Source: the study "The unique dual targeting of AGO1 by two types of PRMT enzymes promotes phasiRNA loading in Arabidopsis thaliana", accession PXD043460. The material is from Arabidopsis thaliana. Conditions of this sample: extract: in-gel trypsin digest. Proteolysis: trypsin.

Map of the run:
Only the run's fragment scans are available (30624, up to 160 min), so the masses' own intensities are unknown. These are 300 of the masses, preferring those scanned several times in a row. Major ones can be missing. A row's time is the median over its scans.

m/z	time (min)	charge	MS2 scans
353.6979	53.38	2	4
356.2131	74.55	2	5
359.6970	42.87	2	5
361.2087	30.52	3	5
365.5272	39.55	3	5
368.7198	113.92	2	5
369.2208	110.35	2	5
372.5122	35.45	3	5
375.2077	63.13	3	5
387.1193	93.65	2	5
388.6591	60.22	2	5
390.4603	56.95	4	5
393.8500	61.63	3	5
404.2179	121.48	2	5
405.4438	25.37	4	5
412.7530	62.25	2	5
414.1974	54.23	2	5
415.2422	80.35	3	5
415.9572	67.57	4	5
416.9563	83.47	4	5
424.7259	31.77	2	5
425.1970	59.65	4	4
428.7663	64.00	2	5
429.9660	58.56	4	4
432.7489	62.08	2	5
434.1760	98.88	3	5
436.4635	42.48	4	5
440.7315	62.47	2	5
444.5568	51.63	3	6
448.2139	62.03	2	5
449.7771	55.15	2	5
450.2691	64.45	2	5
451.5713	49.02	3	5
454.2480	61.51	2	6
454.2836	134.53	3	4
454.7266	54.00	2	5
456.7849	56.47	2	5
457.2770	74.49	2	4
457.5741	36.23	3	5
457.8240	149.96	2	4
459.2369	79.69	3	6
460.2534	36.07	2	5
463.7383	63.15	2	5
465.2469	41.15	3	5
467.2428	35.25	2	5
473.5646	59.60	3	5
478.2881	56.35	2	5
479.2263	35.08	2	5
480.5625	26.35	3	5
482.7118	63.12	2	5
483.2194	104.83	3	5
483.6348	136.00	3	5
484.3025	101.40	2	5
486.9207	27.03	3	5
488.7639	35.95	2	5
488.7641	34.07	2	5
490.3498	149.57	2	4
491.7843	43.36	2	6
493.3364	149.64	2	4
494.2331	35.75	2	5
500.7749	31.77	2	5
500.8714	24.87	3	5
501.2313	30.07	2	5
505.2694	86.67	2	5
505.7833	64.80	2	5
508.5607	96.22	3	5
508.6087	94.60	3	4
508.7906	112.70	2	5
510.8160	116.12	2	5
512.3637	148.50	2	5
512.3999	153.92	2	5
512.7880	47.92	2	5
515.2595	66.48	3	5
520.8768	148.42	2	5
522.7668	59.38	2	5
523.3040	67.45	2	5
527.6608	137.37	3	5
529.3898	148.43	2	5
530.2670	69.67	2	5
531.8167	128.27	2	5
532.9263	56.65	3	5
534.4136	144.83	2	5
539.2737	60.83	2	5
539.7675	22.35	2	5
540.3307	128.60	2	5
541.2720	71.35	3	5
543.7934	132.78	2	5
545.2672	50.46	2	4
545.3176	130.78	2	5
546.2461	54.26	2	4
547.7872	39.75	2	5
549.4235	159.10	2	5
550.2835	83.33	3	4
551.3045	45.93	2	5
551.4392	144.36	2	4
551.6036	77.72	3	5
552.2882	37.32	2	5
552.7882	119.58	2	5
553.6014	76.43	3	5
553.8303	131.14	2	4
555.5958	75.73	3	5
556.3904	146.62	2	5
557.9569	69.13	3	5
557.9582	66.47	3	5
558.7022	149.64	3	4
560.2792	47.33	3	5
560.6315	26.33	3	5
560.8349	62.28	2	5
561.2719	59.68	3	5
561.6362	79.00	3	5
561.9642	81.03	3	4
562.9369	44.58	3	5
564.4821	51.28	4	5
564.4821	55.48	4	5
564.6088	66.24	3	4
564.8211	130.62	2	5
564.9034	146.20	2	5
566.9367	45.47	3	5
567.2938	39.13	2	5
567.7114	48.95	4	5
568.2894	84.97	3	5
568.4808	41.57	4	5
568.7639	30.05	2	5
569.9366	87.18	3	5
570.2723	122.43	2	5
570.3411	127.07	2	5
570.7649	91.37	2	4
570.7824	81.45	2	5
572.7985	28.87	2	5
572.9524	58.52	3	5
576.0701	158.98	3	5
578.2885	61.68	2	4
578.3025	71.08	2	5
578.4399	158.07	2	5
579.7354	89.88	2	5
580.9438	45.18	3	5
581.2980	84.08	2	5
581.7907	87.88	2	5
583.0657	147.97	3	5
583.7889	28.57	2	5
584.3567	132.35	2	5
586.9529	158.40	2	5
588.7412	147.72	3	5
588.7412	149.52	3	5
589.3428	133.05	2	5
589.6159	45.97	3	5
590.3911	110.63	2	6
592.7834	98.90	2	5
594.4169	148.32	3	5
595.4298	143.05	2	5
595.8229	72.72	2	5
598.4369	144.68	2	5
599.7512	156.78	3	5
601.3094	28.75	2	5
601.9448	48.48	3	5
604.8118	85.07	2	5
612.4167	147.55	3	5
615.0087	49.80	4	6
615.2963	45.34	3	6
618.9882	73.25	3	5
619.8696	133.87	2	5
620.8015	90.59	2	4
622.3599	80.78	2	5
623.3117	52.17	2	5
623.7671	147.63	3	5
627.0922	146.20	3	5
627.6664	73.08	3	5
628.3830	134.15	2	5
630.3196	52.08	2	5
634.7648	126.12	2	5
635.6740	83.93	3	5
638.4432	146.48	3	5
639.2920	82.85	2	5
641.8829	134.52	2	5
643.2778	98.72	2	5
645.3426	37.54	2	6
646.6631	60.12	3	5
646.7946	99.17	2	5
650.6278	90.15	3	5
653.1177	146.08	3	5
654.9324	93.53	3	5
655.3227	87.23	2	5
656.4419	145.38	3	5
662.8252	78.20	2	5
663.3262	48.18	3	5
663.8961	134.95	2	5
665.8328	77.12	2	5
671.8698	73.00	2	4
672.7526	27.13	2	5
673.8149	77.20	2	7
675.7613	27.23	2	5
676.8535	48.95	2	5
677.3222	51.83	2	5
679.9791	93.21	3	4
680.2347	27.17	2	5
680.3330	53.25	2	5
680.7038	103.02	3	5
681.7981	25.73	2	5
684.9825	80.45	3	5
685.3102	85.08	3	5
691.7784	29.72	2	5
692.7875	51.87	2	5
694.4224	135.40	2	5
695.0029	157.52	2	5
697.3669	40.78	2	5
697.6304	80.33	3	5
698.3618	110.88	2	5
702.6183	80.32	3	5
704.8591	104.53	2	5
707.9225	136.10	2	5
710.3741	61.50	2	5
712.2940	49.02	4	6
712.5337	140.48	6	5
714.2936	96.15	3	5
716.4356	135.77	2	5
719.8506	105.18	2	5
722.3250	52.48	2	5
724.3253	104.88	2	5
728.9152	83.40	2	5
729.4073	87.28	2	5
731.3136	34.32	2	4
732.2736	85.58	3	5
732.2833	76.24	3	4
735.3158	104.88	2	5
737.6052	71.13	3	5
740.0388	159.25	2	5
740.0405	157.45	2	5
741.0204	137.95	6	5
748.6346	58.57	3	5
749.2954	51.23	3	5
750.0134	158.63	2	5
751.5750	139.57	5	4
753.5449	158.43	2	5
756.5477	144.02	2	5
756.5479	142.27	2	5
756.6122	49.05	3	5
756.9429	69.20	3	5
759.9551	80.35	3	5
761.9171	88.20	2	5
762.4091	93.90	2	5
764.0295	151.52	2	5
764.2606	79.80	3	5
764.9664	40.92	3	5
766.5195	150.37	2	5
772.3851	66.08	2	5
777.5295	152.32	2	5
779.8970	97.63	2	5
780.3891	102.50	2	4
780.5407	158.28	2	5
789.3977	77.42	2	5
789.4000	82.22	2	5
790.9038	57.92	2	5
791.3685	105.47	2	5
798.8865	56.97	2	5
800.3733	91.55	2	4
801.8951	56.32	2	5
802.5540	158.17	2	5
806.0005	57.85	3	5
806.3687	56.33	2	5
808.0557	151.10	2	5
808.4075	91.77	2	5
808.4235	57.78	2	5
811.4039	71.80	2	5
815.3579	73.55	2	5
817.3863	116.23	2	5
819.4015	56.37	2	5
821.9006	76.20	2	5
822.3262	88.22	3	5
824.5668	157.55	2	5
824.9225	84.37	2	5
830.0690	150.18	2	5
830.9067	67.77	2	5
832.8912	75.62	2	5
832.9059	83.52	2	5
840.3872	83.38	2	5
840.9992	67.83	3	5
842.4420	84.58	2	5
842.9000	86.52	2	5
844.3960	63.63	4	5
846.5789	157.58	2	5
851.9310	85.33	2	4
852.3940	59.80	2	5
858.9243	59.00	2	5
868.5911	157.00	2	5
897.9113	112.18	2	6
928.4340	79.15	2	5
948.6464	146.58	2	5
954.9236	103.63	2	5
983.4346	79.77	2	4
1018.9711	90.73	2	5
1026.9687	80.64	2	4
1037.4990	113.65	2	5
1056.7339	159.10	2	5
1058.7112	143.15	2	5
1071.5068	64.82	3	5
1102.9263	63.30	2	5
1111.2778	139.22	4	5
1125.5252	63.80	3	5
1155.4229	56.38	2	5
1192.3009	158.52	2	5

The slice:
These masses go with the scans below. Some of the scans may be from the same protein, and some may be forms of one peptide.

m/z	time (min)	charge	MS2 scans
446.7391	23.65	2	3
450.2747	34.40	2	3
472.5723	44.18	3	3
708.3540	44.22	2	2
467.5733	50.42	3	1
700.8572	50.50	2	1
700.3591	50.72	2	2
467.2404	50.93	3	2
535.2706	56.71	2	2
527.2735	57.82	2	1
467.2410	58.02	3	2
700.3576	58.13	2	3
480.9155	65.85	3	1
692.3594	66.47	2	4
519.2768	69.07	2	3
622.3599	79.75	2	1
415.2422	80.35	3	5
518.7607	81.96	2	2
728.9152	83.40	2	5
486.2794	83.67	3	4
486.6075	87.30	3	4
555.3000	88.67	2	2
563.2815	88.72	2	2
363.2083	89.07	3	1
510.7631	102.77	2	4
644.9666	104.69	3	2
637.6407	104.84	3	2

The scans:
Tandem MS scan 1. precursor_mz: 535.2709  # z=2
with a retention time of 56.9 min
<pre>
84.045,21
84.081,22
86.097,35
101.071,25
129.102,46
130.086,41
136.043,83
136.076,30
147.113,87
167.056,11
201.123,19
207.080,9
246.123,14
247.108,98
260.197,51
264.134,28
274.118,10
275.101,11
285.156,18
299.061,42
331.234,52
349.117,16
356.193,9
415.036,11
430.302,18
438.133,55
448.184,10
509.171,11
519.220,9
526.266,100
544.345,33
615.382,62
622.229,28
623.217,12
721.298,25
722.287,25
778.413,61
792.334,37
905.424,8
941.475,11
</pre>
Sequence: QYM[+31.9898]ANVALK
Assignment confidence: 90%
From: Protein argonaute 1 (AGO1, O04379)
Identified fragments: 84.05 [immonium Q-NH3], 84.08 [immonium K-NH3], 86.10 [immonium L/I], 101.07 [a1], 129.10 [y1-H2O], 130.09 [y1-NH3], 136.08 [immonium Y], 147.11 [y1], 260.20 [y2], 264.13 [a2], 274.12 [b2-H2O], 275.10 [b2-NH3], 285.16 [internal ANV], 331.23 [y3], 349.12 [internal M[+31.9898]AN], 356.19 [internal ANVA], 430.30 [y4], 438.13 [b3-NH3], 448.18 [internal M[+31.9898]ANV], 509.17 [b4-NH3], 526.27 [precursor-H2O++], 544.35 [y5], 615.38 [y6], 622.23 [b5-H2O], 623.22 [b5-NH3], 721.30 [b6-H2O], 722.29 [b6-NH3], 778.41 [y7], 792.33 [b7-H2O], 905.42 [b8-H2O], 941.48 [y8]

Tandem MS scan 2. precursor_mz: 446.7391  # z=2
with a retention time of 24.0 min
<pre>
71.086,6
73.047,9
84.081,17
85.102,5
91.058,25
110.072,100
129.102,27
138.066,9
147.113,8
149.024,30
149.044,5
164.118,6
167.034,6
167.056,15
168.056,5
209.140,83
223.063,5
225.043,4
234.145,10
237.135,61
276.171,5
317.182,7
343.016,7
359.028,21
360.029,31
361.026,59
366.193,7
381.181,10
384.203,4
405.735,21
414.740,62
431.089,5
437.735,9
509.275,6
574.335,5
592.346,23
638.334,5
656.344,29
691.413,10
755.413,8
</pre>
Sequence: HVFKM[+15.9949]SK
Assignment confidence: 99%
From: Protein argonaute 1 (AGO1, O04379)
Identified fragments: 84.08 [immonium K-NH3], 110.07 [immonium H], 129.10 [y1-H2O], 147.11 [y1], 209.14 [a2], 234.15 [y2], 237.14 [b2], 276.17 [internal FK], 317.18 [y3-CH4SO], 366.19 [b3-H2O], 381.18 [y3], 384.20 [b3], 414.74 [precursor-CH4SO++], 437.74 [precursor-H2O++], 509.28 [y4], 592.35 [y5-CH4SO], 638.33 [y5-H2O], 656.34 [y5], 691.41 [y6-CH4SO], 755.41 [y6]

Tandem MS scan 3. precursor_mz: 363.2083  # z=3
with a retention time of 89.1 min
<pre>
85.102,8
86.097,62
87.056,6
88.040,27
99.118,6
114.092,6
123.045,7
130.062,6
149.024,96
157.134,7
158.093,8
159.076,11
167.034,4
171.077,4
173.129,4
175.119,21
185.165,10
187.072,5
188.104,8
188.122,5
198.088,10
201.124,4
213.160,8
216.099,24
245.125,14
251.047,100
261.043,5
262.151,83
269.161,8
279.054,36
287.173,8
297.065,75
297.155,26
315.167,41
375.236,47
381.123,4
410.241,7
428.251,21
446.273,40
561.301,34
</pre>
Sequence: NTVLVDALSR
Assignment confidence: 99%
From: Protein argonaute 1 (AGO1, O04379)
Identified fragments: 86.10 [immonium L/I], 87.06 [a1], 88.04 [immonium D], 158.09 [y1-NH3], 159.08 [internal DA-CO], 173.13 [internal TV-CO], 175.12 [y1], 185.17 [internal VL-CO], 187.07 [internal DA], 188.10 [a2], 188.12 [y3++], 198.09 [b2-H2O], 201.12 [internal TV], 213.16 [internal VL], 216.10 [b2], 245.13 [y2-NH3], 262.15 [y2], 287.17 [a3], 297.16 [b3-H2O], 315.17 [b3], 375.24 [y3], 410.24 [b4-H2O], 428.25 [b4], 446.27 [y4], 561.30 [y5]

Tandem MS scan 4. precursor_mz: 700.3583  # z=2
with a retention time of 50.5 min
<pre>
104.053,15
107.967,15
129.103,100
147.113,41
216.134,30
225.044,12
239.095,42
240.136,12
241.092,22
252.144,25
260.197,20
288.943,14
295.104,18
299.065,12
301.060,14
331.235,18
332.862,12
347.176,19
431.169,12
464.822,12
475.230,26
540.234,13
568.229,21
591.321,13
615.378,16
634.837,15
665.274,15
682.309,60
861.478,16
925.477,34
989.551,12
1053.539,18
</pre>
Against scan 1, the neutral mass is about 330.17 Da heavier. The peaks in common include that scan's y1, y2, y3 and y6.
Sequence: MSKQYM[+15.9949]ANVALK
Assignment confidence: 99%
From: Protein argonaute 1 (AGO1, O04379)
Identified fragments: 104.05 [immonium M], 129.10 [y1-H2O], 147.11 [y1], 260.20 [y2], 331.24 [y3], 347.18 [b3], 475.23 [b4], 591.32 [y10++], 615.38 [y6], 634.84 [y11++], 861.48 [y8-CH4SO], 925.48 [y8], 1053.54 [y9]

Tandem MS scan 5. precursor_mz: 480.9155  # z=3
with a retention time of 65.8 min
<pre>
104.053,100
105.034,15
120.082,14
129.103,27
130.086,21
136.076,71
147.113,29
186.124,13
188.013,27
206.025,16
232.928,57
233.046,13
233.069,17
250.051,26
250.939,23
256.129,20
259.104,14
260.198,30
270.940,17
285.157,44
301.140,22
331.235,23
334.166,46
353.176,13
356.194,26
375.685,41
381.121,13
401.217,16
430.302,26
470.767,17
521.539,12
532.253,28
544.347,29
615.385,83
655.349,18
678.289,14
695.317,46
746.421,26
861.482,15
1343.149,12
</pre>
Compared with scan 4, the neutral mass is about 41.02 Da heavier. Shared peaks include scan 4's y1, y2, y3 and y6. Moved by the same mass, divided by the ion's charge: that scan's y11++ to 655.35.
Sequence: MSK[+57.0215]QYMANVALK
Assignment confidence: 70%
From: Protein argonaute 1 (AGO1, O04379), if the peptide is right
Identified fragments: 104.05 [immonium M], 129.10 [y1-H2O], 130.09 [y1-NH3], 136.08 [immonium Y], 147.11 [y1], 260.20 [y2], 285.16 [internal ANV], 331.24 [y3], 356.19 [internal ANVA], 401.22 [internal SK[+57.0215]Q], 430.30 [y4], 532.25 [b4], 544.35 [y5], 615.39 [y6], 655.35 [y11++], 678.29 [b5-NH3], 695.32 [b5], 746.42 [y7]

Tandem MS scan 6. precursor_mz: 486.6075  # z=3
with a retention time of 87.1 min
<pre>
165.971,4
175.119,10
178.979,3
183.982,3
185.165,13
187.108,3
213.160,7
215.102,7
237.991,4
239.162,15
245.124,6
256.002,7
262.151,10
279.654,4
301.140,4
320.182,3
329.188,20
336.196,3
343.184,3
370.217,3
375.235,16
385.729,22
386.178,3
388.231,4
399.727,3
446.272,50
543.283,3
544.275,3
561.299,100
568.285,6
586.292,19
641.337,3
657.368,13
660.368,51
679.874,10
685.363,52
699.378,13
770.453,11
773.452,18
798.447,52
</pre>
Relative to scan 3, the neutral mass is about 370.20 Da heavier. The peaks in common include that scan's y1, y2, y3, y4 and y5. Moved by the same mass: scan 3's b2 to 586.29 (b6 here), b3 to 685.36 (b7 here), b4 to 798.45 (b8 here).
Sequence: VGGRN[+0.9840]TVLVDALSR
Assignment confidence: 95%
From: Protein argonaute 1 (AGO1, O04379)
Identified fragments: 175.12 [y1], 185.17 [internal VL-CO], 187.11 [internal VD-CO], 213.16 [internal VL], 215.10 [internal VD], 245.12 [y2-NH3], 262.15 [y2], 343.18 [b7++], 370.22 [b4], 375.24 [y3], 386.18 [internal GGRN[+0.9840]], 399.73 [b8++], 446.27 [y4], 543.28 [y5-H2O], 544.28 [y5-NH3], 561.30 [y5], 568.29 [b6-H2O], 586.29 [b6], 657.37 [a7], 660.37 [y6], 679.87 [y13++], 685.36 [b7], 770.45 [a8], 773.45 [y7], 798.45 [b8]

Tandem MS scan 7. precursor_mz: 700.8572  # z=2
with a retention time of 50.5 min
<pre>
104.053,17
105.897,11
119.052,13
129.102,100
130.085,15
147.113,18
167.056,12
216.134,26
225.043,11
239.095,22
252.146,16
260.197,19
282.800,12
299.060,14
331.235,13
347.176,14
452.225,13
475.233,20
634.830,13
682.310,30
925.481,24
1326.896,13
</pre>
Sequence: MSKQYM[+15.9949]ANVALK at M+1
Assignment confidence: 99%
From: Protein argonaute 1 (AGO1, O04379)
Identified fragments: 104.05 [immonium M], 129.10 [y1-H2O], 130.09 [y1-NH3], 147.11 [y1], 260.20 [y2], 331.24 [y3], 347.18 [b3], 475.23 [b4], 634.83 [y11++], 925.48 [y8]

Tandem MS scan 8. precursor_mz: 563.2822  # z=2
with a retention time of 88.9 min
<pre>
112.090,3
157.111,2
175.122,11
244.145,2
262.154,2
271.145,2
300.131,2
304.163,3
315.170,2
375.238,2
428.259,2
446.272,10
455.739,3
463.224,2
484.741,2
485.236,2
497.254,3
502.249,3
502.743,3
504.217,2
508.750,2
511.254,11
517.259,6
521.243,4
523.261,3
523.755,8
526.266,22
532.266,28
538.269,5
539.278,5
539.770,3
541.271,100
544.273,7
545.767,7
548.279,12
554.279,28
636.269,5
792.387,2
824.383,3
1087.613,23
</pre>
Relative to scan 3, the neutral mass is about 37.95 Da heavier. Recurring here: scan 3's b3, y1, y2, y3 and y4.
Sequence: NTVLVDALSR with a calcium ion in place of two protons (+37.947 Da); the site is not settled
Assignment confidence: 75%
From: Protein argonaute 1 (AGO1, O04379), if the peptide is right
Identified fragments: 157.11 [y1-H2O], 175.12 [y1], 244.15 [y2-H2O], 262.15 [y2], 300.13 [y5++], 315.17 [b3], 375.24 [y3], 428.26 [y4-H2O], 446.27 [y4], 455.74 [y8++], 497.25 [y9-H2O++], 554.28 [precursor-H2O++]

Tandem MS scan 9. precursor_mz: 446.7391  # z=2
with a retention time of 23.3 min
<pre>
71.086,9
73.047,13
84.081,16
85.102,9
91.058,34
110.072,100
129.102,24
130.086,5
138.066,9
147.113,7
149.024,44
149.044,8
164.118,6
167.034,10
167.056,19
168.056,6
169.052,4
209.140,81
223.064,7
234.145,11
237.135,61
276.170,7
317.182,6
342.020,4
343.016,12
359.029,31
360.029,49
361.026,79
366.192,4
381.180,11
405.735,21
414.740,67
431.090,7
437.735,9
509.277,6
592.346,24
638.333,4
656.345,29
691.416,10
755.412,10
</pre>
Same precursor as scan 2. Shared peaks include that scan's b2, y1, y2, y3, y4, y5 and y6.
Sequence: HVFKM[+15.9949]SK
Assignment confidence: 99%
From: Protein argonaute 1 (AGO1, O04379)
Identified fragments: 84.08 [immonium K-NH3], 110.07 [immonium H], 129.10 [y1-H2O], 130.09 [y1-NH3], 147.11 [y1], 209.14 [a2], 234.15 [y2], 237.14 [b2], 317.18 [y3-CH4SO], 366.19 [b3-H2O], 381.18 [y3], 414.74 [precursor-CH4SO++], 437.74 [precursor-H2O++], 509.28 [y4], 592.35 [y5-CH4SO], 638.33 [y5-H2O], 656.35 [y5], 691.42 [y6-CH4SO], 755.41 [y6]

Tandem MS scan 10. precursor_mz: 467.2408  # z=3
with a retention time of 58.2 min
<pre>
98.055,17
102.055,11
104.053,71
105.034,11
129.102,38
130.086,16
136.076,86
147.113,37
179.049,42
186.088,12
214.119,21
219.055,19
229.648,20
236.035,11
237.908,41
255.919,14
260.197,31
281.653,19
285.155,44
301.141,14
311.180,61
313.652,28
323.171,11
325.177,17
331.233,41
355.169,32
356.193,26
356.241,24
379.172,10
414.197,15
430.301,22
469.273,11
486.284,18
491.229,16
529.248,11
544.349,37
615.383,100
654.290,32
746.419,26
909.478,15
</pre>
The same neutral mass as scan 4, at another charge, but 8 min later. A modification may sit on another residue here, which would move the fragments between the two sites. Shared peaks include scan 4's y1, y2, y3 and y6.
Sequence: M[+15.9949]SKQYMANVALK
Assignment confidence: 99%
From: Protein argonaute 1 (AGO1, O04379)
Identified fragments: 104.05 [immonium M], 129.10 [y1-H2O], 130.09 [y1-NH3], 136.08 [immonium Y], 147.11 [y1], 186.09 [internal AN], 214.12 [internal NV], 260.20 [y2], 285.16 [internal ANV], 331.23 [y3], 356.19 [internal ANVA], 430.30 [y4], 491.23 [b4], 544.35 [y5], 615.38 [y6], 654.29 [b5], 746.42 [y7], 909.48 [y8]

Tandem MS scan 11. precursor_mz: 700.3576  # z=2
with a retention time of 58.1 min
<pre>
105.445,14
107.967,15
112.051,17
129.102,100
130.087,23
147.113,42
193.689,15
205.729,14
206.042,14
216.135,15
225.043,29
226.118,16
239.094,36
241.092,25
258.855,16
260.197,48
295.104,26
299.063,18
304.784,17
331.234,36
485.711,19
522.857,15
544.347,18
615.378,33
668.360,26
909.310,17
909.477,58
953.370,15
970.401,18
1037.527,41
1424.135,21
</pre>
The same neutral mass as scan 10, at another charge and at about the same time. Recurring here: that scan's y1, y2, y3, y5, y6 and y8.
Sequence: M[+15.9949]SKQYMANVALK
Assignment confidence: 99%
From: Protein argonaute 1 (AGO1, O04379)
Identified fragments: 129.10 [y1-H2O], 130.09 [y1-NH3], 147.11 [y1], 216.14 [internal SK], 260.20 [y2], 331.23 [y3], 485.71 [b8++], 544.35 [y5], 615.38 [y6], 668.36 [precursor-CH4SO++], 909.48 [y8], 953.37 [b8-NH3], 970.40 [b8], 1037.53 [y9]

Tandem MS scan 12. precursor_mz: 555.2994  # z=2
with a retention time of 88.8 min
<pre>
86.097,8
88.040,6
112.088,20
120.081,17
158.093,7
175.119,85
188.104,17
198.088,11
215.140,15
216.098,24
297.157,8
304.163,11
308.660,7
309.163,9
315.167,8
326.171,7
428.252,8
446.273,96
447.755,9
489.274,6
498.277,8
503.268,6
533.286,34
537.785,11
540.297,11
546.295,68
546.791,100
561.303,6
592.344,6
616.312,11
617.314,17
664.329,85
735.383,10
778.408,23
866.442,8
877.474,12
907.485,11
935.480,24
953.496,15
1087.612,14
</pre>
Against scan 3, the neutral mass is about 21.98 Da heavier. The peaks in common include scan 3's b2, b3, b4, y1 and y4.
Sequence: NTVLVDALSR with a sodium ion in place of a proton (+21.982 Da); the site is not settled
Assignment confidence: 90%
From: Protein argonaute 1 (AGO1, O04379)
Identified fragments: 86.10 [immonium L/I], 112.09 [immonium R-NH3], 158.09 [y1-NH3], 175.12 [y1], 188.10 [a2], 198.09 [b2-H2O], 216.10 [b2], 297.16 [b3-H2O], 315.17 [b3], 428.25 [b4], 446.27 [y4], 447.76 [y8++], 489.27 [y9-H2O++], 498.28 [y9++], 546.30 [precursor-H2O++], 546.79 [precursor-NH3++], 664.33 [b6], 778.41 [y7-NH3], 877.47 [y8-NH3], 907.49 [a9], 935.48 [b9]

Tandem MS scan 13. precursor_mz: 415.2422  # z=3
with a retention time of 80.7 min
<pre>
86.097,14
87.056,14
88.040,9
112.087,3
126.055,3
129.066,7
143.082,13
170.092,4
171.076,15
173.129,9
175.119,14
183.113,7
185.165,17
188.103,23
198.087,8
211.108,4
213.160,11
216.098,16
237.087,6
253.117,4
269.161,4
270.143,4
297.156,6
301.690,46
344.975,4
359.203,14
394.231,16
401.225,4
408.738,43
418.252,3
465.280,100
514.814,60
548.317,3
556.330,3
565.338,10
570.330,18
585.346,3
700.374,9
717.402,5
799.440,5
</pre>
Compared with scan 3, this peptide measures about 156.10 Da heavier. Shared peaks include scan 3's b2 and y1. Shifted by that mass: scan 3's y2 to 418.25 (y3 here), y5 to 717.40 (y6 here).
Sequence: NTVLVDALSRR
Assignment confidence: 99%
From: Protein argonaute 1 (AGO1, O04379)
Identified fragments: 86.10 [immonium L/I], 87.06 [a1], 88.04 [immonium D], 112.09 [immonium R-NH3], 175.12 [y1], 185.17 [internal VL-CO], 188.10 [a2], 198.09 [b2-H2O], 213.16 [internal VL], 216.10 [b2], 297.16 [b3-H2O], 301.69 [y5++], 359.20 [y6++], 401.23 [y3-NH3], 408.74 [y7++], 418.25 [y3], 465.28 [y8++], 514.81 [y9++], 556.33 [y10-H2O++], 565.34 [y10++], 585.35 [y5-NH3], 700.37 [y6-NH3], 717.40 [y6], 799.44 [y7-NH3]

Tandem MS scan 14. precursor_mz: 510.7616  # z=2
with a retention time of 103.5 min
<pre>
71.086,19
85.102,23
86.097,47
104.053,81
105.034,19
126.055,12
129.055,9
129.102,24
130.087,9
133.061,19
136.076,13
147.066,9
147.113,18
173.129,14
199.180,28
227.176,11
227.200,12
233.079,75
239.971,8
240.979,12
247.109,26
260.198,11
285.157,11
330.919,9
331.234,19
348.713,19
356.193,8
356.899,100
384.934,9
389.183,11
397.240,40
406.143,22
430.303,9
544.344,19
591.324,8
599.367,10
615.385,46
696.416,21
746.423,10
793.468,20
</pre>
Relative to scan 1, this peptide measures about 49.02 Da lighter. The peaks in common include scan 1's y1, y2, y3, y4, y5 and y6.
Sequence: [-17.0265]-QYMANVALK
Assignment confidence: 99%
From: Protein argonaute 1 (AGO1, O04379)
Identified fragments: 86.10 [immonium L/I], 104.05 [immonium M], 129.10 [y1-H2O], 130.09 [y1-NH3], 136.08 [immonium Y], 147.11 [y1], 247.11 [a2], 260.20 [y2], 285.16 [internal ANV], 331.23 [y3], 356.19 [internal ANVA], 406.14 [b3], 430.30 [y4], 544.34 [y5], 615.39 [y6], 746.42 [y7]

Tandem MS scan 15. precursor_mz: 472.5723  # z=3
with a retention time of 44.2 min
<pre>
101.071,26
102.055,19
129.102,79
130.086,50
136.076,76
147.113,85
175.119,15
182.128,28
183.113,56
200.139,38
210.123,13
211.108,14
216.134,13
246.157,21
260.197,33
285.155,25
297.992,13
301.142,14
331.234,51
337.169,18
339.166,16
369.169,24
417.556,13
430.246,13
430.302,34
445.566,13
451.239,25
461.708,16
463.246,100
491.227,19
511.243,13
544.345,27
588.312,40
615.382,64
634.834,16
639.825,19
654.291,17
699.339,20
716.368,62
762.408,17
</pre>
Against scan 4, this peptide measures about 15.99 Da heavier. The peaks in common include scan 4's y1, y2, y3, y6 and y11++. Moved by the same mass: scan 4's b4 to 491.23.
Sequence: M[+15.9949]SKQYM[+15.9949]ANVALK
Assignment confidence: 99%
From: Protein argonaute 1 (AGO1, O04379)
Identified fragments: 101.07 [immonium Q], 129.10 [y1-H2O], 130.09 [y1-NH3], 136.08 [immonium Y], 147.11 [y1], 216.13 [internal SK], 260.20 [y2], 285.16 [internal ANV], 331.23 [y3], 430.30 [y4], 451.24 [precursor-CH4SO+++], 463.25 [y8++], 491.23 [b4], 544.35 [y5], 615.38 [y6], 634.83 [y11++], 654.29 [b5]

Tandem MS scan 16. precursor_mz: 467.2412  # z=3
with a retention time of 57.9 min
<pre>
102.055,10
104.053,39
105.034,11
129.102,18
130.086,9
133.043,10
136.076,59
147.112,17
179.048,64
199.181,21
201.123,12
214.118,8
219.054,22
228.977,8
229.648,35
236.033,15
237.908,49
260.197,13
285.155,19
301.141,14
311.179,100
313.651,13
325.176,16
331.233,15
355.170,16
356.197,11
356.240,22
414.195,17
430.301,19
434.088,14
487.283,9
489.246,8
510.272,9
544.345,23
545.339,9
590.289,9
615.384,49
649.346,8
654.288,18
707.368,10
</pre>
Same neutral mass as scan 4, in a different charge state, but 7 min later. A modification may sit on another residue here, which would move the fragments between the two sites. Recurring here: that scan's y1, y2, y3 and y6.
Sequence: M[+15.9949]SKQYMANVALK
Assignment confidence: 75%
Could also be: MSKQYM[+15.9949]ANVALK [25%]
The site of the modification is ambiguous.
From: Protein argonaute 1 (AGO1, O04379)
Identified fragments (first sequence): 104.05 [immonium M], 129.10 [y1-H2O], 130.09 [y1-NH3], 136.08 [immonium Y], 147.11 [y1], 260.20 [y2], 285.16 [internal ANV], 331.23 [y3], 430.30 [y4], 544.35 [y5], 590.29 [b5-CH4SO], 615.38 [y6], 654.29 [b5]

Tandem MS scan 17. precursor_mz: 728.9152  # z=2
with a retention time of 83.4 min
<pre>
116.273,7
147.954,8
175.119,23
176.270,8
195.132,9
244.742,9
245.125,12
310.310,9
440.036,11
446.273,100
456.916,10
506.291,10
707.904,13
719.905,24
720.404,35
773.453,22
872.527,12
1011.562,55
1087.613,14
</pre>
Compared with scan 6, the neutral mass is about 0.98 Da lighter. Recurring here: scan 6's y1, y4 and y7.
Sequence: VGGRNTVLVDALSR
Assignment confidence: 90%
From: Protein argonaute 1 (AGO1, O04379)
Identified fragments: 175.12 [y1], 245.13 [y2-NH3], 446.27 [y4], 719.91 [precursor-H2O++], 720.40 [precursor-NH3++], 773.45 [y7], 872.53 [y8], 1011.56 [b10], 1087.61 [y10]

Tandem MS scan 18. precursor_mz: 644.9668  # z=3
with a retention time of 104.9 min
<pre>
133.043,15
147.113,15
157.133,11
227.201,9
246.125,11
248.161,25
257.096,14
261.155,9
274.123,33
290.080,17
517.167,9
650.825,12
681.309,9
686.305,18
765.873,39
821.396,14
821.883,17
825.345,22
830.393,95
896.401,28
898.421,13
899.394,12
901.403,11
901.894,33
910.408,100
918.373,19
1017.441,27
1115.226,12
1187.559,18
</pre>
Sequence: no peptide assigned

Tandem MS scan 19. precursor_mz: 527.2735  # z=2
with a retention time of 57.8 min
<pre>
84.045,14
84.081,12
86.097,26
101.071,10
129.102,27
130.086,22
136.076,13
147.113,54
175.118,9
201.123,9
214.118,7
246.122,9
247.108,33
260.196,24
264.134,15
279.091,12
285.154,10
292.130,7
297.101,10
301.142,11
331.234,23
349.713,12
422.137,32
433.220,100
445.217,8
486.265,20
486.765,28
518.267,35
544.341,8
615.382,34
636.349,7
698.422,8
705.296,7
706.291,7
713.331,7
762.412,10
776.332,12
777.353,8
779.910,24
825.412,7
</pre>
Compared with scan 10, the neutral mass is about 346.17 Da lighter. The peaks in common include scan 10's y1, y2, y3, y5 and y6.
Sequence: QYM[+15.9949]ANVALK
Assignment confidence: 99%
From: Protein argonaute 1 (AGO1, O04379)
Identified fragments: 84.05 [immonium Q-NH3], 84.08 [immonium K-NH3], 86.10 [immonium L/I], 101.07 [a1], 129.10 [y1-H2O], 130.09 [y1-NH3], 136.08 [immonium Y], 147.11 [y1], 214.12 [internal NV], 260.20 [y2], 264.13 [a2], 285.15 [internal ANV], 292.13 [b2], 331.23 [y3], 422.14 [b3-NH3], 518.27 [precursor-H2O++], 544.34 [y5], 615.38 [y6], 698.42 [y7-CH4SO], 705.30 [b6-H2O], 706.29 [b6-NH3], 762.41 [y7], 776.33 [b7-H2O]

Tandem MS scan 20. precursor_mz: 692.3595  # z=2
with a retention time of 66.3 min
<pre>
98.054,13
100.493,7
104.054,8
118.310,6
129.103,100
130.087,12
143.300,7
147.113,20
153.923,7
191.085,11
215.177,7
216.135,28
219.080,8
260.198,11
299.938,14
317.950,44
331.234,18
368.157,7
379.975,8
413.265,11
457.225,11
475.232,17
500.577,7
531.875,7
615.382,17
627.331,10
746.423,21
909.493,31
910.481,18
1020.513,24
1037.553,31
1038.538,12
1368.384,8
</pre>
Against scan 10, this peptide measures about 16.00 Da lighter. Recurring here: scan 10's y1, y2, y3, y6, y7 and y8. Moved by the same mass: that scan's b4 to 475.23.
Sequence: MSKQYMANVALK
Assignment confidence: 99%
From: Protein argonaute 1 (AGO1, O04379)
Identified fragments: 104.05 [immonium M], 129.10 [y1-H2O], 130.09 [y1-NH3], 147.11 [y1], 191.09 [a2], 216.14 [internal SK], 219.08 [b2], 260.20 [y2], 331.23 [y3], 457.23 [b4-H2O], 475.23 [b4], 615.38 [y6], 746.42 [y7], 909.49 [y8], 1020.51 [y9-NH3], 1037.55 [y9]

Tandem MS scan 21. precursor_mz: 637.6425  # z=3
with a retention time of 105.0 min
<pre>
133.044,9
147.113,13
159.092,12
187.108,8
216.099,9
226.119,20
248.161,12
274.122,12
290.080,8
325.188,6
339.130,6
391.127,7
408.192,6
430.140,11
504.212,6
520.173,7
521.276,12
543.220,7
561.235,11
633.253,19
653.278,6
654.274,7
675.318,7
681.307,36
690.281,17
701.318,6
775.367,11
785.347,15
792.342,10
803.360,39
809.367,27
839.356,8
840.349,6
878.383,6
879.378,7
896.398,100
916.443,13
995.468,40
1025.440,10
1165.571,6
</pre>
Sequence: IC[+57.0215]ETELGIVSQC[+57.0215]C[+57.0215]LTK
Assignment confidence: 90%
From: Protein argonaute 1 (AGO1, O04379)
Identified fragments: 133.04 [immonium C(cam)], 147.11 [y1], 187.11 [internal VS], 216.10 [internal SQ], 248.16 [y2], 274.12 [b2], 290.08 [internal C[+57.0215]E], 391.13 [internal C[+57.0215]ET], 504.21 [b4], 520.17 [internal C[+57.0215]ETE], 521.28 [y4], 633.25 [b5], 681.31 [y5], 775.37 [a7], 785.35 [b7-H2O], 792.34 [y6-NH3], 803.36 [b7], 809.37 [y6], 878.38 [y7-H2O], 879.38 [y7-NH3], 896.40 [y7], 916.44 [b8], 995.47 [y8], 1165.57 [y10]

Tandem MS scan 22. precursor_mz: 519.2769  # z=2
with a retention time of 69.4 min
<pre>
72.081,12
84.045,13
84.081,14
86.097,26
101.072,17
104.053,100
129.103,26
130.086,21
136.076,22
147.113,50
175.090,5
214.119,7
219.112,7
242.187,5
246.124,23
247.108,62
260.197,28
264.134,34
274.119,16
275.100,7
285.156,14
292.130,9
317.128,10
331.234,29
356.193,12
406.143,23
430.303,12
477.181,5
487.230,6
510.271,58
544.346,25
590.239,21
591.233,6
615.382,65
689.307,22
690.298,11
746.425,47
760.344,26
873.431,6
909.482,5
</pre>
Against scan 19, this peptide measures about 15.99 Da lighter. Recurring here: scan 19's b2, y1, y2, y3, y5 and y6. Moved by the same mass: scan 19's y7 to 746.43.
Sequence: QYMANVALK
Assignment confidence: 99%
From: Protein argonaute 1 (AGO1, O04379)
Identified fragments: 72.08 [immonium V], 84.05 [immonium Q-NH3], 84.08 [immonium K-NH3], 86.10 [immonium L/I], 101.07 [a1], 104.05 [immonium M], 129.10 [y1-H2O], 130.09 [y1-NH3], 136.08 [immonium Y], 147.11 [y1], 214.12 [internal NV], 242.19 [y2-H2O], 260.20 [y2], 264.13 [a2], 274.12 [b2-H2O], 275.10 [b2-NH3], 285.16 [internal ANV], 292.13 [b2], 317.13 [internal MAN], 331.23 [y3], 356.19 [internal ANVA], 406.14 [b3-NH3], 430.30 [y4], 477.18 [b4-NH3], 510.27 [precursor-H2O++], 544.35 [y5], 590.24 [b5-H2O], 615.38 [y6], 689.31 [b6-H2O], 690.30 [b6-NH3], 746.43 [y7], 760.34 [b7-H2O], 873.43 [b8-H2O], 909.48 [y8]

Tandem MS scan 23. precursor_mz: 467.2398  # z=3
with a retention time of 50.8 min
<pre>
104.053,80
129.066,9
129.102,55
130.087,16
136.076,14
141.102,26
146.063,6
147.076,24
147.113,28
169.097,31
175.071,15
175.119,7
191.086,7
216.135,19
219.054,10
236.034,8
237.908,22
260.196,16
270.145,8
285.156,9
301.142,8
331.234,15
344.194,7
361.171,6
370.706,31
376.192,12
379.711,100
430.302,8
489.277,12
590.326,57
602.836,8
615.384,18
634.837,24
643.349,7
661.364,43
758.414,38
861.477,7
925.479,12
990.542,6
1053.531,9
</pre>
Same precursor as scan 10, but 7 min earlier. A modification may sit on another residue here, which would move the fragments between the two sites. The peaks in common include that scan's y1, y2, y3, y4 and y6.
Sequence: MSKQYM[+15.9949]ANVALK
Assignment confidence: 99%
From: Protein argonaute 1 (AGO1, O04379)
Identified fragments: 104.05 [immonium M], 129.10 [y1-H2O], 130.09 [y1-NH3], 136.08 [immonium Y], 147.11 [y1], 191.09 [a2], 260.20 [y2], 285.16 [internal ANV], 331.23 [y3], 344.19 [internal SKQ], 430.30 [y4], 602.84 [y11-CH4SO++], 615.38 [y6], 634.84 [y11++], 861.48 [y8-CH4SO], 925.48 [y8], 1053.53 [y9]

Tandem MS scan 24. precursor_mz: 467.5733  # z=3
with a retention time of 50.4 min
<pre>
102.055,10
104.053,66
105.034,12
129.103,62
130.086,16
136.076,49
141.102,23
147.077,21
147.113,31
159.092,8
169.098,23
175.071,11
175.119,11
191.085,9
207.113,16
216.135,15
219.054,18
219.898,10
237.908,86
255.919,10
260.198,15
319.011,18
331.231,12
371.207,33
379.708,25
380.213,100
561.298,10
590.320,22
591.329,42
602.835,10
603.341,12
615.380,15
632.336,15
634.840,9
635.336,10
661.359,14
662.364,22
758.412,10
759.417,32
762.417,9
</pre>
Sequence: MSKQYM[+15.9949]ANVALK at M+1
Assignment confidence: 99%
From: Protein argonaute 1 (AGO1, O04379)
Identified fragments: 104.05 [immonium M], 129.10 [y1-H2O], 130.09 [y1-NH3], 136.08 [immonium Y], 147.11 [y1], 191.09 [a2], 260.20 [y2], 331.23 [y3], 591.33 [y10++], 602.84 [y11-CH4SO++], 603.34 [y11-CH4SO++ M+1], 615.38 [y6], 634.84 [y11++], 635.34 [y11++ M+1], 762.42 [y7]

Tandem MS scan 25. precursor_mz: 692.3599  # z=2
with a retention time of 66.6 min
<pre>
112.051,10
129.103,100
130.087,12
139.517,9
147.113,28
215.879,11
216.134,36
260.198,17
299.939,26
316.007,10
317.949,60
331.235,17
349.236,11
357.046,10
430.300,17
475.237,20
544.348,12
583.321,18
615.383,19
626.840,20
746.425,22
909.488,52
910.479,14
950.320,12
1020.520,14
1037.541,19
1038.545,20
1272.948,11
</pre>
The same precursor as scan 20 and at about the same time. The peaks in common include that scan's b4, y1, y2, y3, y6, y7, y8 and y9.
Sequence: MSKQYMANVALK
Assignment confidence: 99%
From: Protein argonaute 1 (AGO1, O04379)
Identified fragments: 129.10 [y1-H2O], 130.09 [y1-NH3], 147.11 [y1], 216.13 [internal SK], 260.20 [y2], 331.24 [y3], 430.30 [y4], 475.24 [b4], 544.35 [y5], 583.32 [y10++], 615.38 [y6], 626.84 [y11++], 746.43 [y7], 909.49 [y8], 1020.52 [y9-NH3], 1037.54 [y9], 1038.55 [y9 M+1]

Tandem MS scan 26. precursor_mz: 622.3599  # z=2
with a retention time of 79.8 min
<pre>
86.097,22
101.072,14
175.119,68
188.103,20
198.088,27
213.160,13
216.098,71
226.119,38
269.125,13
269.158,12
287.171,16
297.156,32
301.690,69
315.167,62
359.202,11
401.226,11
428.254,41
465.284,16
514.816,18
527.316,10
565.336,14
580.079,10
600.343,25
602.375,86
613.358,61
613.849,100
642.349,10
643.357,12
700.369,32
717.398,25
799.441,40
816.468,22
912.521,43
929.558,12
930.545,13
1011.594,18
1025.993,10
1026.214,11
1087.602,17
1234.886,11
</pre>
The same neutral mass as scan 13, in a different charge state. The peaks in common include scan 13's b2, y1, y5++, y6, y6++, y8++, y9++ and y10++.
Sequence: NTVLVDALSRR
Assignment confidence: 99%
From: Protein argonaute 1 (AGO1, O04379)
Identified fragments: 86.10 [immonium L/I], 175.12 [y1], 188.10 [a2], 198.09 [b2-H2O], 213.16 [internal VL], 216.10 [b2], 287.17 [a3], 297.16 [b3-H2O], 301.69 [y5++], 315.17 [b3], 359.20 [y6++], 401.23 [y3-NH3], 428.25 [b4], 465.28 [y8++], 514.82 [y9++], 527.32 [b5], 565.34 [y10++], 602.38 [y5], 613.36 [precursor-H2O++], 613.85 [precursor-NH3++], 642.35 [b6], 700.37 [y6-NH3], 717.40 [y6], 799.44 [y7-NH3], 816.47 [y7], 912.52 [y8-NH3], 929.56 [y8], 1011.59 [y9-NH3]

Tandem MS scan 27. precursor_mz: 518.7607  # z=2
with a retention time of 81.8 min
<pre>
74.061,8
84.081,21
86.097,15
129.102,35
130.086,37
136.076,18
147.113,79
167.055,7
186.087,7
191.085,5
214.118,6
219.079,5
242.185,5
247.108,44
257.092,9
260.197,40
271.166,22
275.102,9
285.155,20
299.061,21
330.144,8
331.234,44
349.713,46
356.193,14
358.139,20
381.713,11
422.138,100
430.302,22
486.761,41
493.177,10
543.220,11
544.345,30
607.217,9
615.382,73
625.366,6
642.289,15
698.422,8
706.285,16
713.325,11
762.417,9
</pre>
Relative to scan 14, this peptide measures about 16.00 Da heavier. The peaks in common include that scan's y1, y2, y3, y4, y5 and y6. Shifted by that mass: that scan's b3 to 422.14, y7 to 762.42.
Sequence: [-17.0265]-QYM[+15.9949]ANVALK
Assignment confidence: 99%
From: Protein argonaute 1 (AGO1, O04379)
Identified fragments: 84.08 [immonium K-NH3], 86.10 [immonium L/I], 129.10 [y1-H2O], 130.09 [y1-NH3], 136.08 [immonium Y], 147.11 [y1], 186.09 [internal AN], 191.09 [internal M[+15.9949]A-CO], 214.12 [internal NV], 219.08 [internal M[+15.9949]A], 242.19 [y2-H2O], 247.11 [a2], 257.09 [b2-H2O], 260.20 [y2], 275.10 [b2], 285.16 [internal ANV], 331.23 [y3], 349.71 [y7-CH4SO++], 356.19 [internal ANVA], 358.14 [b3-CH4SO], 381.71 [y7++], 422.14 [b3], 430.30 [y4], 486.76 [precursor-CH4SO++], 493.18 [b4], 543.22 [b5-CH4SO], 544.35 [y5], 607.22 [b5], 615.38 [y6], 642.29 [b6-CH4SO], 698.42 [y7-CH4SO], 706.29 [b6], 713.33 [b7-CH4SO], 762.42 [y7]

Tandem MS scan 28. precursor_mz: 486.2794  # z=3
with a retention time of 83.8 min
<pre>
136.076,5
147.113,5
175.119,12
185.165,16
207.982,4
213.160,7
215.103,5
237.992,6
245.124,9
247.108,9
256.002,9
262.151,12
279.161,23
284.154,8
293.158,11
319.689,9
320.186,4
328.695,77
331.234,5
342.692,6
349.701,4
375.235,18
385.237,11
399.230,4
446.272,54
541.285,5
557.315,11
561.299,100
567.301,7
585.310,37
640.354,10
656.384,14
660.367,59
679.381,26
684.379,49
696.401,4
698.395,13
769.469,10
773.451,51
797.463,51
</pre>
Same neutral mass as scan 17, at another charge and at about the same time. The peaks in common include that scan's y1, y4 and y7.
Sequence: VGGRNTVLVDALSR
Assignment confidence: 99%
From: Protein argonaute 1 (AGO1, O04379)
Identified fragments: 175.12 [y1], 185.17 [internal VL-CO], 213.16 [internal VL], 215.10 [internal VD], 245.12 [y2-NH3], 262.15 [y2], 284.15 [b6-H2O++], 293.16 [b6++], 342.69 [b7++], 375.24 [y3], 446.27 [y4], 557.32 [a6], 561.30 [y5], 567.30 [b6-H2O], 585.31 [b6], 656.38 [a7], 660.37 [y6], 679.38 [y13++], 684.38 [b7], 769.47 [a8], 773.45 [y7], 797.46 [b8]

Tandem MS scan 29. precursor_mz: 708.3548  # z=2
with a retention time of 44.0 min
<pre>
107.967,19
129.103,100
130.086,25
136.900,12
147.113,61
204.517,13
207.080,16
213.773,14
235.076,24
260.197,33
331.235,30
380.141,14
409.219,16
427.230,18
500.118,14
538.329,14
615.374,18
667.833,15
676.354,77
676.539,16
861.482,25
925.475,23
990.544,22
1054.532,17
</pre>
Same neutral mass as scan 15, in a different charge state and at about the same time. Shared peaks include scan 15's y1, y2, y3 and y6.
Sequence: M[+15.9949]SKQYM[+15.9949]ANVALK
Assignment confidence: 99%
From: Protein argonaute 1 (AGO1, O04379)
Identified fragments: 129.10 [y1-H2O], 130.09 [y1-NH3], 147.11 [y1], 207.08 [a2], 235.08 [b2], 260.20 [y2], 331.24 [y3], 427.23 [b4-CH4SO], 615.37 [y6], 676.35 [precursor-CH4SO++], 861.48 [y8-CH4SO], 925.48 [y8]

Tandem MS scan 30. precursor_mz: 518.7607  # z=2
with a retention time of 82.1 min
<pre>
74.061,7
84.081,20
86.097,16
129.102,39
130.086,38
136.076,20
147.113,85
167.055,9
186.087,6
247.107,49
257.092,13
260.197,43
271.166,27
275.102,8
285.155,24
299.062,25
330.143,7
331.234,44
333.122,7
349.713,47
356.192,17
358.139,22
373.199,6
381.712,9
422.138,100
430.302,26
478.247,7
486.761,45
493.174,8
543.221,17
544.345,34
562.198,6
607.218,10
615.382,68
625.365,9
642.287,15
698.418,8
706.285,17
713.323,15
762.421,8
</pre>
Same precursor as scan 27 and at about the same time. The peaks in common include that scan's y1, y2, y3, y4, y5, y6, y7 and y7++.
Sequence: [-17.0265]-QYM[+15.9949]ANVALK
Assignment confidence: 99%
From: Protein argonaute 1 (AGO1, O04379)
Identified fragments: 84.08 [immonium K-NH3], 86.10 [immonium L/I], 129.10 [y1-H2O], 130.09 [y1-NH3], 136.08 [immonium Y], 147.11 [y1], 186.09 [internal AN], 247.11 [a2], 257.09 [b2-H2O], 260.20 [y2], 275.10 [b2], 285.16 [internal ANV], 331.23 [y3], 333.12 [internal M[+15.9949]AN], 349.71 [y7-CH4SO++], 356.19 [internal ANVA], 358.14 [b3-CH4SO], 373.20 [y7-NH3++], 381.71 [y7++], 422.14 [b3], 430.30 [y4], 486.76 [precursor-CH4SO++], 493.17 [b4], 543.22 [b5-CH4SO], 544.35 [y5], 607.22 [b5], 615.38 [y6], 642.29 [b6-CH4SO], 698.42 [y7-CH4SO], 706.29 [b6], 713.32 [b7-CH4SO], 762.42 [y7]

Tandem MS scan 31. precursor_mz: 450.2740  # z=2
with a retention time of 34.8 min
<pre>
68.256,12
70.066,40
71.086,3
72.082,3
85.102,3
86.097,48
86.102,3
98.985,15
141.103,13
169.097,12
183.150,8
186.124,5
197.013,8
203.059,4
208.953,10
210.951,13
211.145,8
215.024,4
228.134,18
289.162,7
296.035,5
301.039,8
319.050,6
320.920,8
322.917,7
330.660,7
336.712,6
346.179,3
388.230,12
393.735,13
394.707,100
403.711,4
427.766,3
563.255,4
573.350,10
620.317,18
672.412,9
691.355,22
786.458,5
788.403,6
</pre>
Sequence: INVK[+57.0215]VGGR
Assignment confidence: 75%
From: Protein argonaute 1 (AGO1, O04379), if the peptide is right
Identified fragments: 72.08 [immonium V], 86.10 [immonium L/I], 228.13 [b2], 289.16 [y3], 336.71 [y6++], 388.23 [y4], 393.74 [y7++], 573.35 [y5], 672.41 [y6], 786.46 [y7]

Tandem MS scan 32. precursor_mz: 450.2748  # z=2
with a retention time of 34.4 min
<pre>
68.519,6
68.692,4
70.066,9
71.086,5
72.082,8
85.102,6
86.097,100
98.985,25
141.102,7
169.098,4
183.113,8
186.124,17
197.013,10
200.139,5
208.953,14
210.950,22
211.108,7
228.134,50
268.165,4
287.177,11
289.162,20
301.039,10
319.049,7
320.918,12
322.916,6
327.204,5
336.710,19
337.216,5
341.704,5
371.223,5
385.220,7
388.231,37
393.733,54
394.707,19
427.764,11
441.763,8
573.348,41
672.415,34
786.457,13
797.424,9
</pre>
Sequence: INVK[+57.0215]VGGR
Assignment confidence: 90%
From: Protein argonaute 1 (AGO1, O04379)
Identified fragments: 72.08 [immonium V], 86.10 [immonium L/I], 200.14 [a2], 211.11 [b2-NH3], 228.13 [b2], 287.18 [y5++], 289.16 [y3], 327.20 [b3], 336.71 [y6++], 385.22 [y7-NH3++], 388.23 [y4], 393.73 [y7++], 441.76 [precursor-NH3++], 573.35 [y5], 672.42 [y6], 786.46 [y7]

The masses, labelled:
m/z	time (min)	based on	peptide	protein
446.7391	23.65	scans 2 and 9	HVFKM[+15.9949]SK	AGO1
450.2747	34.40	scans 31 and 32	INVK[+57.0215]VGGR	AGO1
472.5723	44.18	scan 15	M[+15.9949]SKQYM[+15.9949]ANVALK	AGO1
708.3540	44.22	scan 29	M[+15.9949]SKQYM[+15.9949]ANVALK	AGO1
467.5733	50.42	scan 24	MSKQYM[+15.9949]ANVALK at M+1	AGO1
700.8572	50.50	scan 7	MSKQYM[+15.9949]ANVALK at M+1	AGO1
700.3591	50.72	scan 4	MSKQYM[+15.9949]ANVALK	AGO1
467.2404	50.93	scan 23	MSKQYM[+15.9949]ANVALK	AGO1
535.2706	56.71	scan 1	QYM[+31.9898]ANVALK	AGO1
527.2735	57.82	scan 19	QYM[+15.9949]ANVALK	AGO1
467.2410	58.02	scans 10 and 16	M[+15.9949]SKQYMANVALK	AGO1
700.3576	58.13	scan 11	M[+15.9949]SKQYMANVALK	AGO1
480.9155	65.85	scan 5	MSK[+57.0215]QYMANVALK (uncertain)	AGO1, if the peptide is right
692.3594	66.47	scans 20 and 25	MSKQYMANVALK	AGO1
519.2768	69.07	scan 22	QYMANVALK	AGO1
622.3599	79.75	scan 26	NTVLVDALSRR	AGO1
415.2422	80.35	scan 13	NTVLVDALSRR	AGO1
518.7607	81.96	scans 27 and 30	[-17.0265]-QYM[+15.9949]ANVALK	AGO1
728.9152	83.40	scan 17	VGGRNTVLVDALSR	AGO1
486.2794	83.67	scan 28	VGGRNTVLVDALSR	AGO1
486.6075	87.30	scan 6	VGGRN[+0.9840]TVLVDALSR	AGO1
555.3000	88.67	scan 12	NTVLVDALSR and a sodium ion in place of a proton (+21.982 Da), position not fixed by the fragments	AGO1
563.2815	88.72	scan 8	NTVLVDALSR + a calcium ion in place of two protons (+37.947 Da) (site open) (uncertain)	AGO1, if the peptide is right
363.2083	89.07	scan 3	NTVLVDALSR	AGO1
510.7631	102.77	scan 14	[-17.0265]-QYMANVALK	AGO1
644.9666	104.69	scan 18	unlabelled	-
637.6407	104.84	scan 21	IC[+57.0215]ETELGIVSQC[+57.0215]C[+57.0215]LTK	AGO1

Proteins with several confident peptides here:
- Scans 1, 2, 3, 4, 6, 7, 9, 10, 11, 12, 13, 14, 15, 16, 17, 19, 20, 21, 22, 23, 24, 25, 26, 27, 28, 29, 30 and 32: 8 peptides of Protein argonaute 1 (AGO1, O04379). These scans cover residues 695-745 of its 1048 residues. Scans 5, 8 and 31 may belong here too.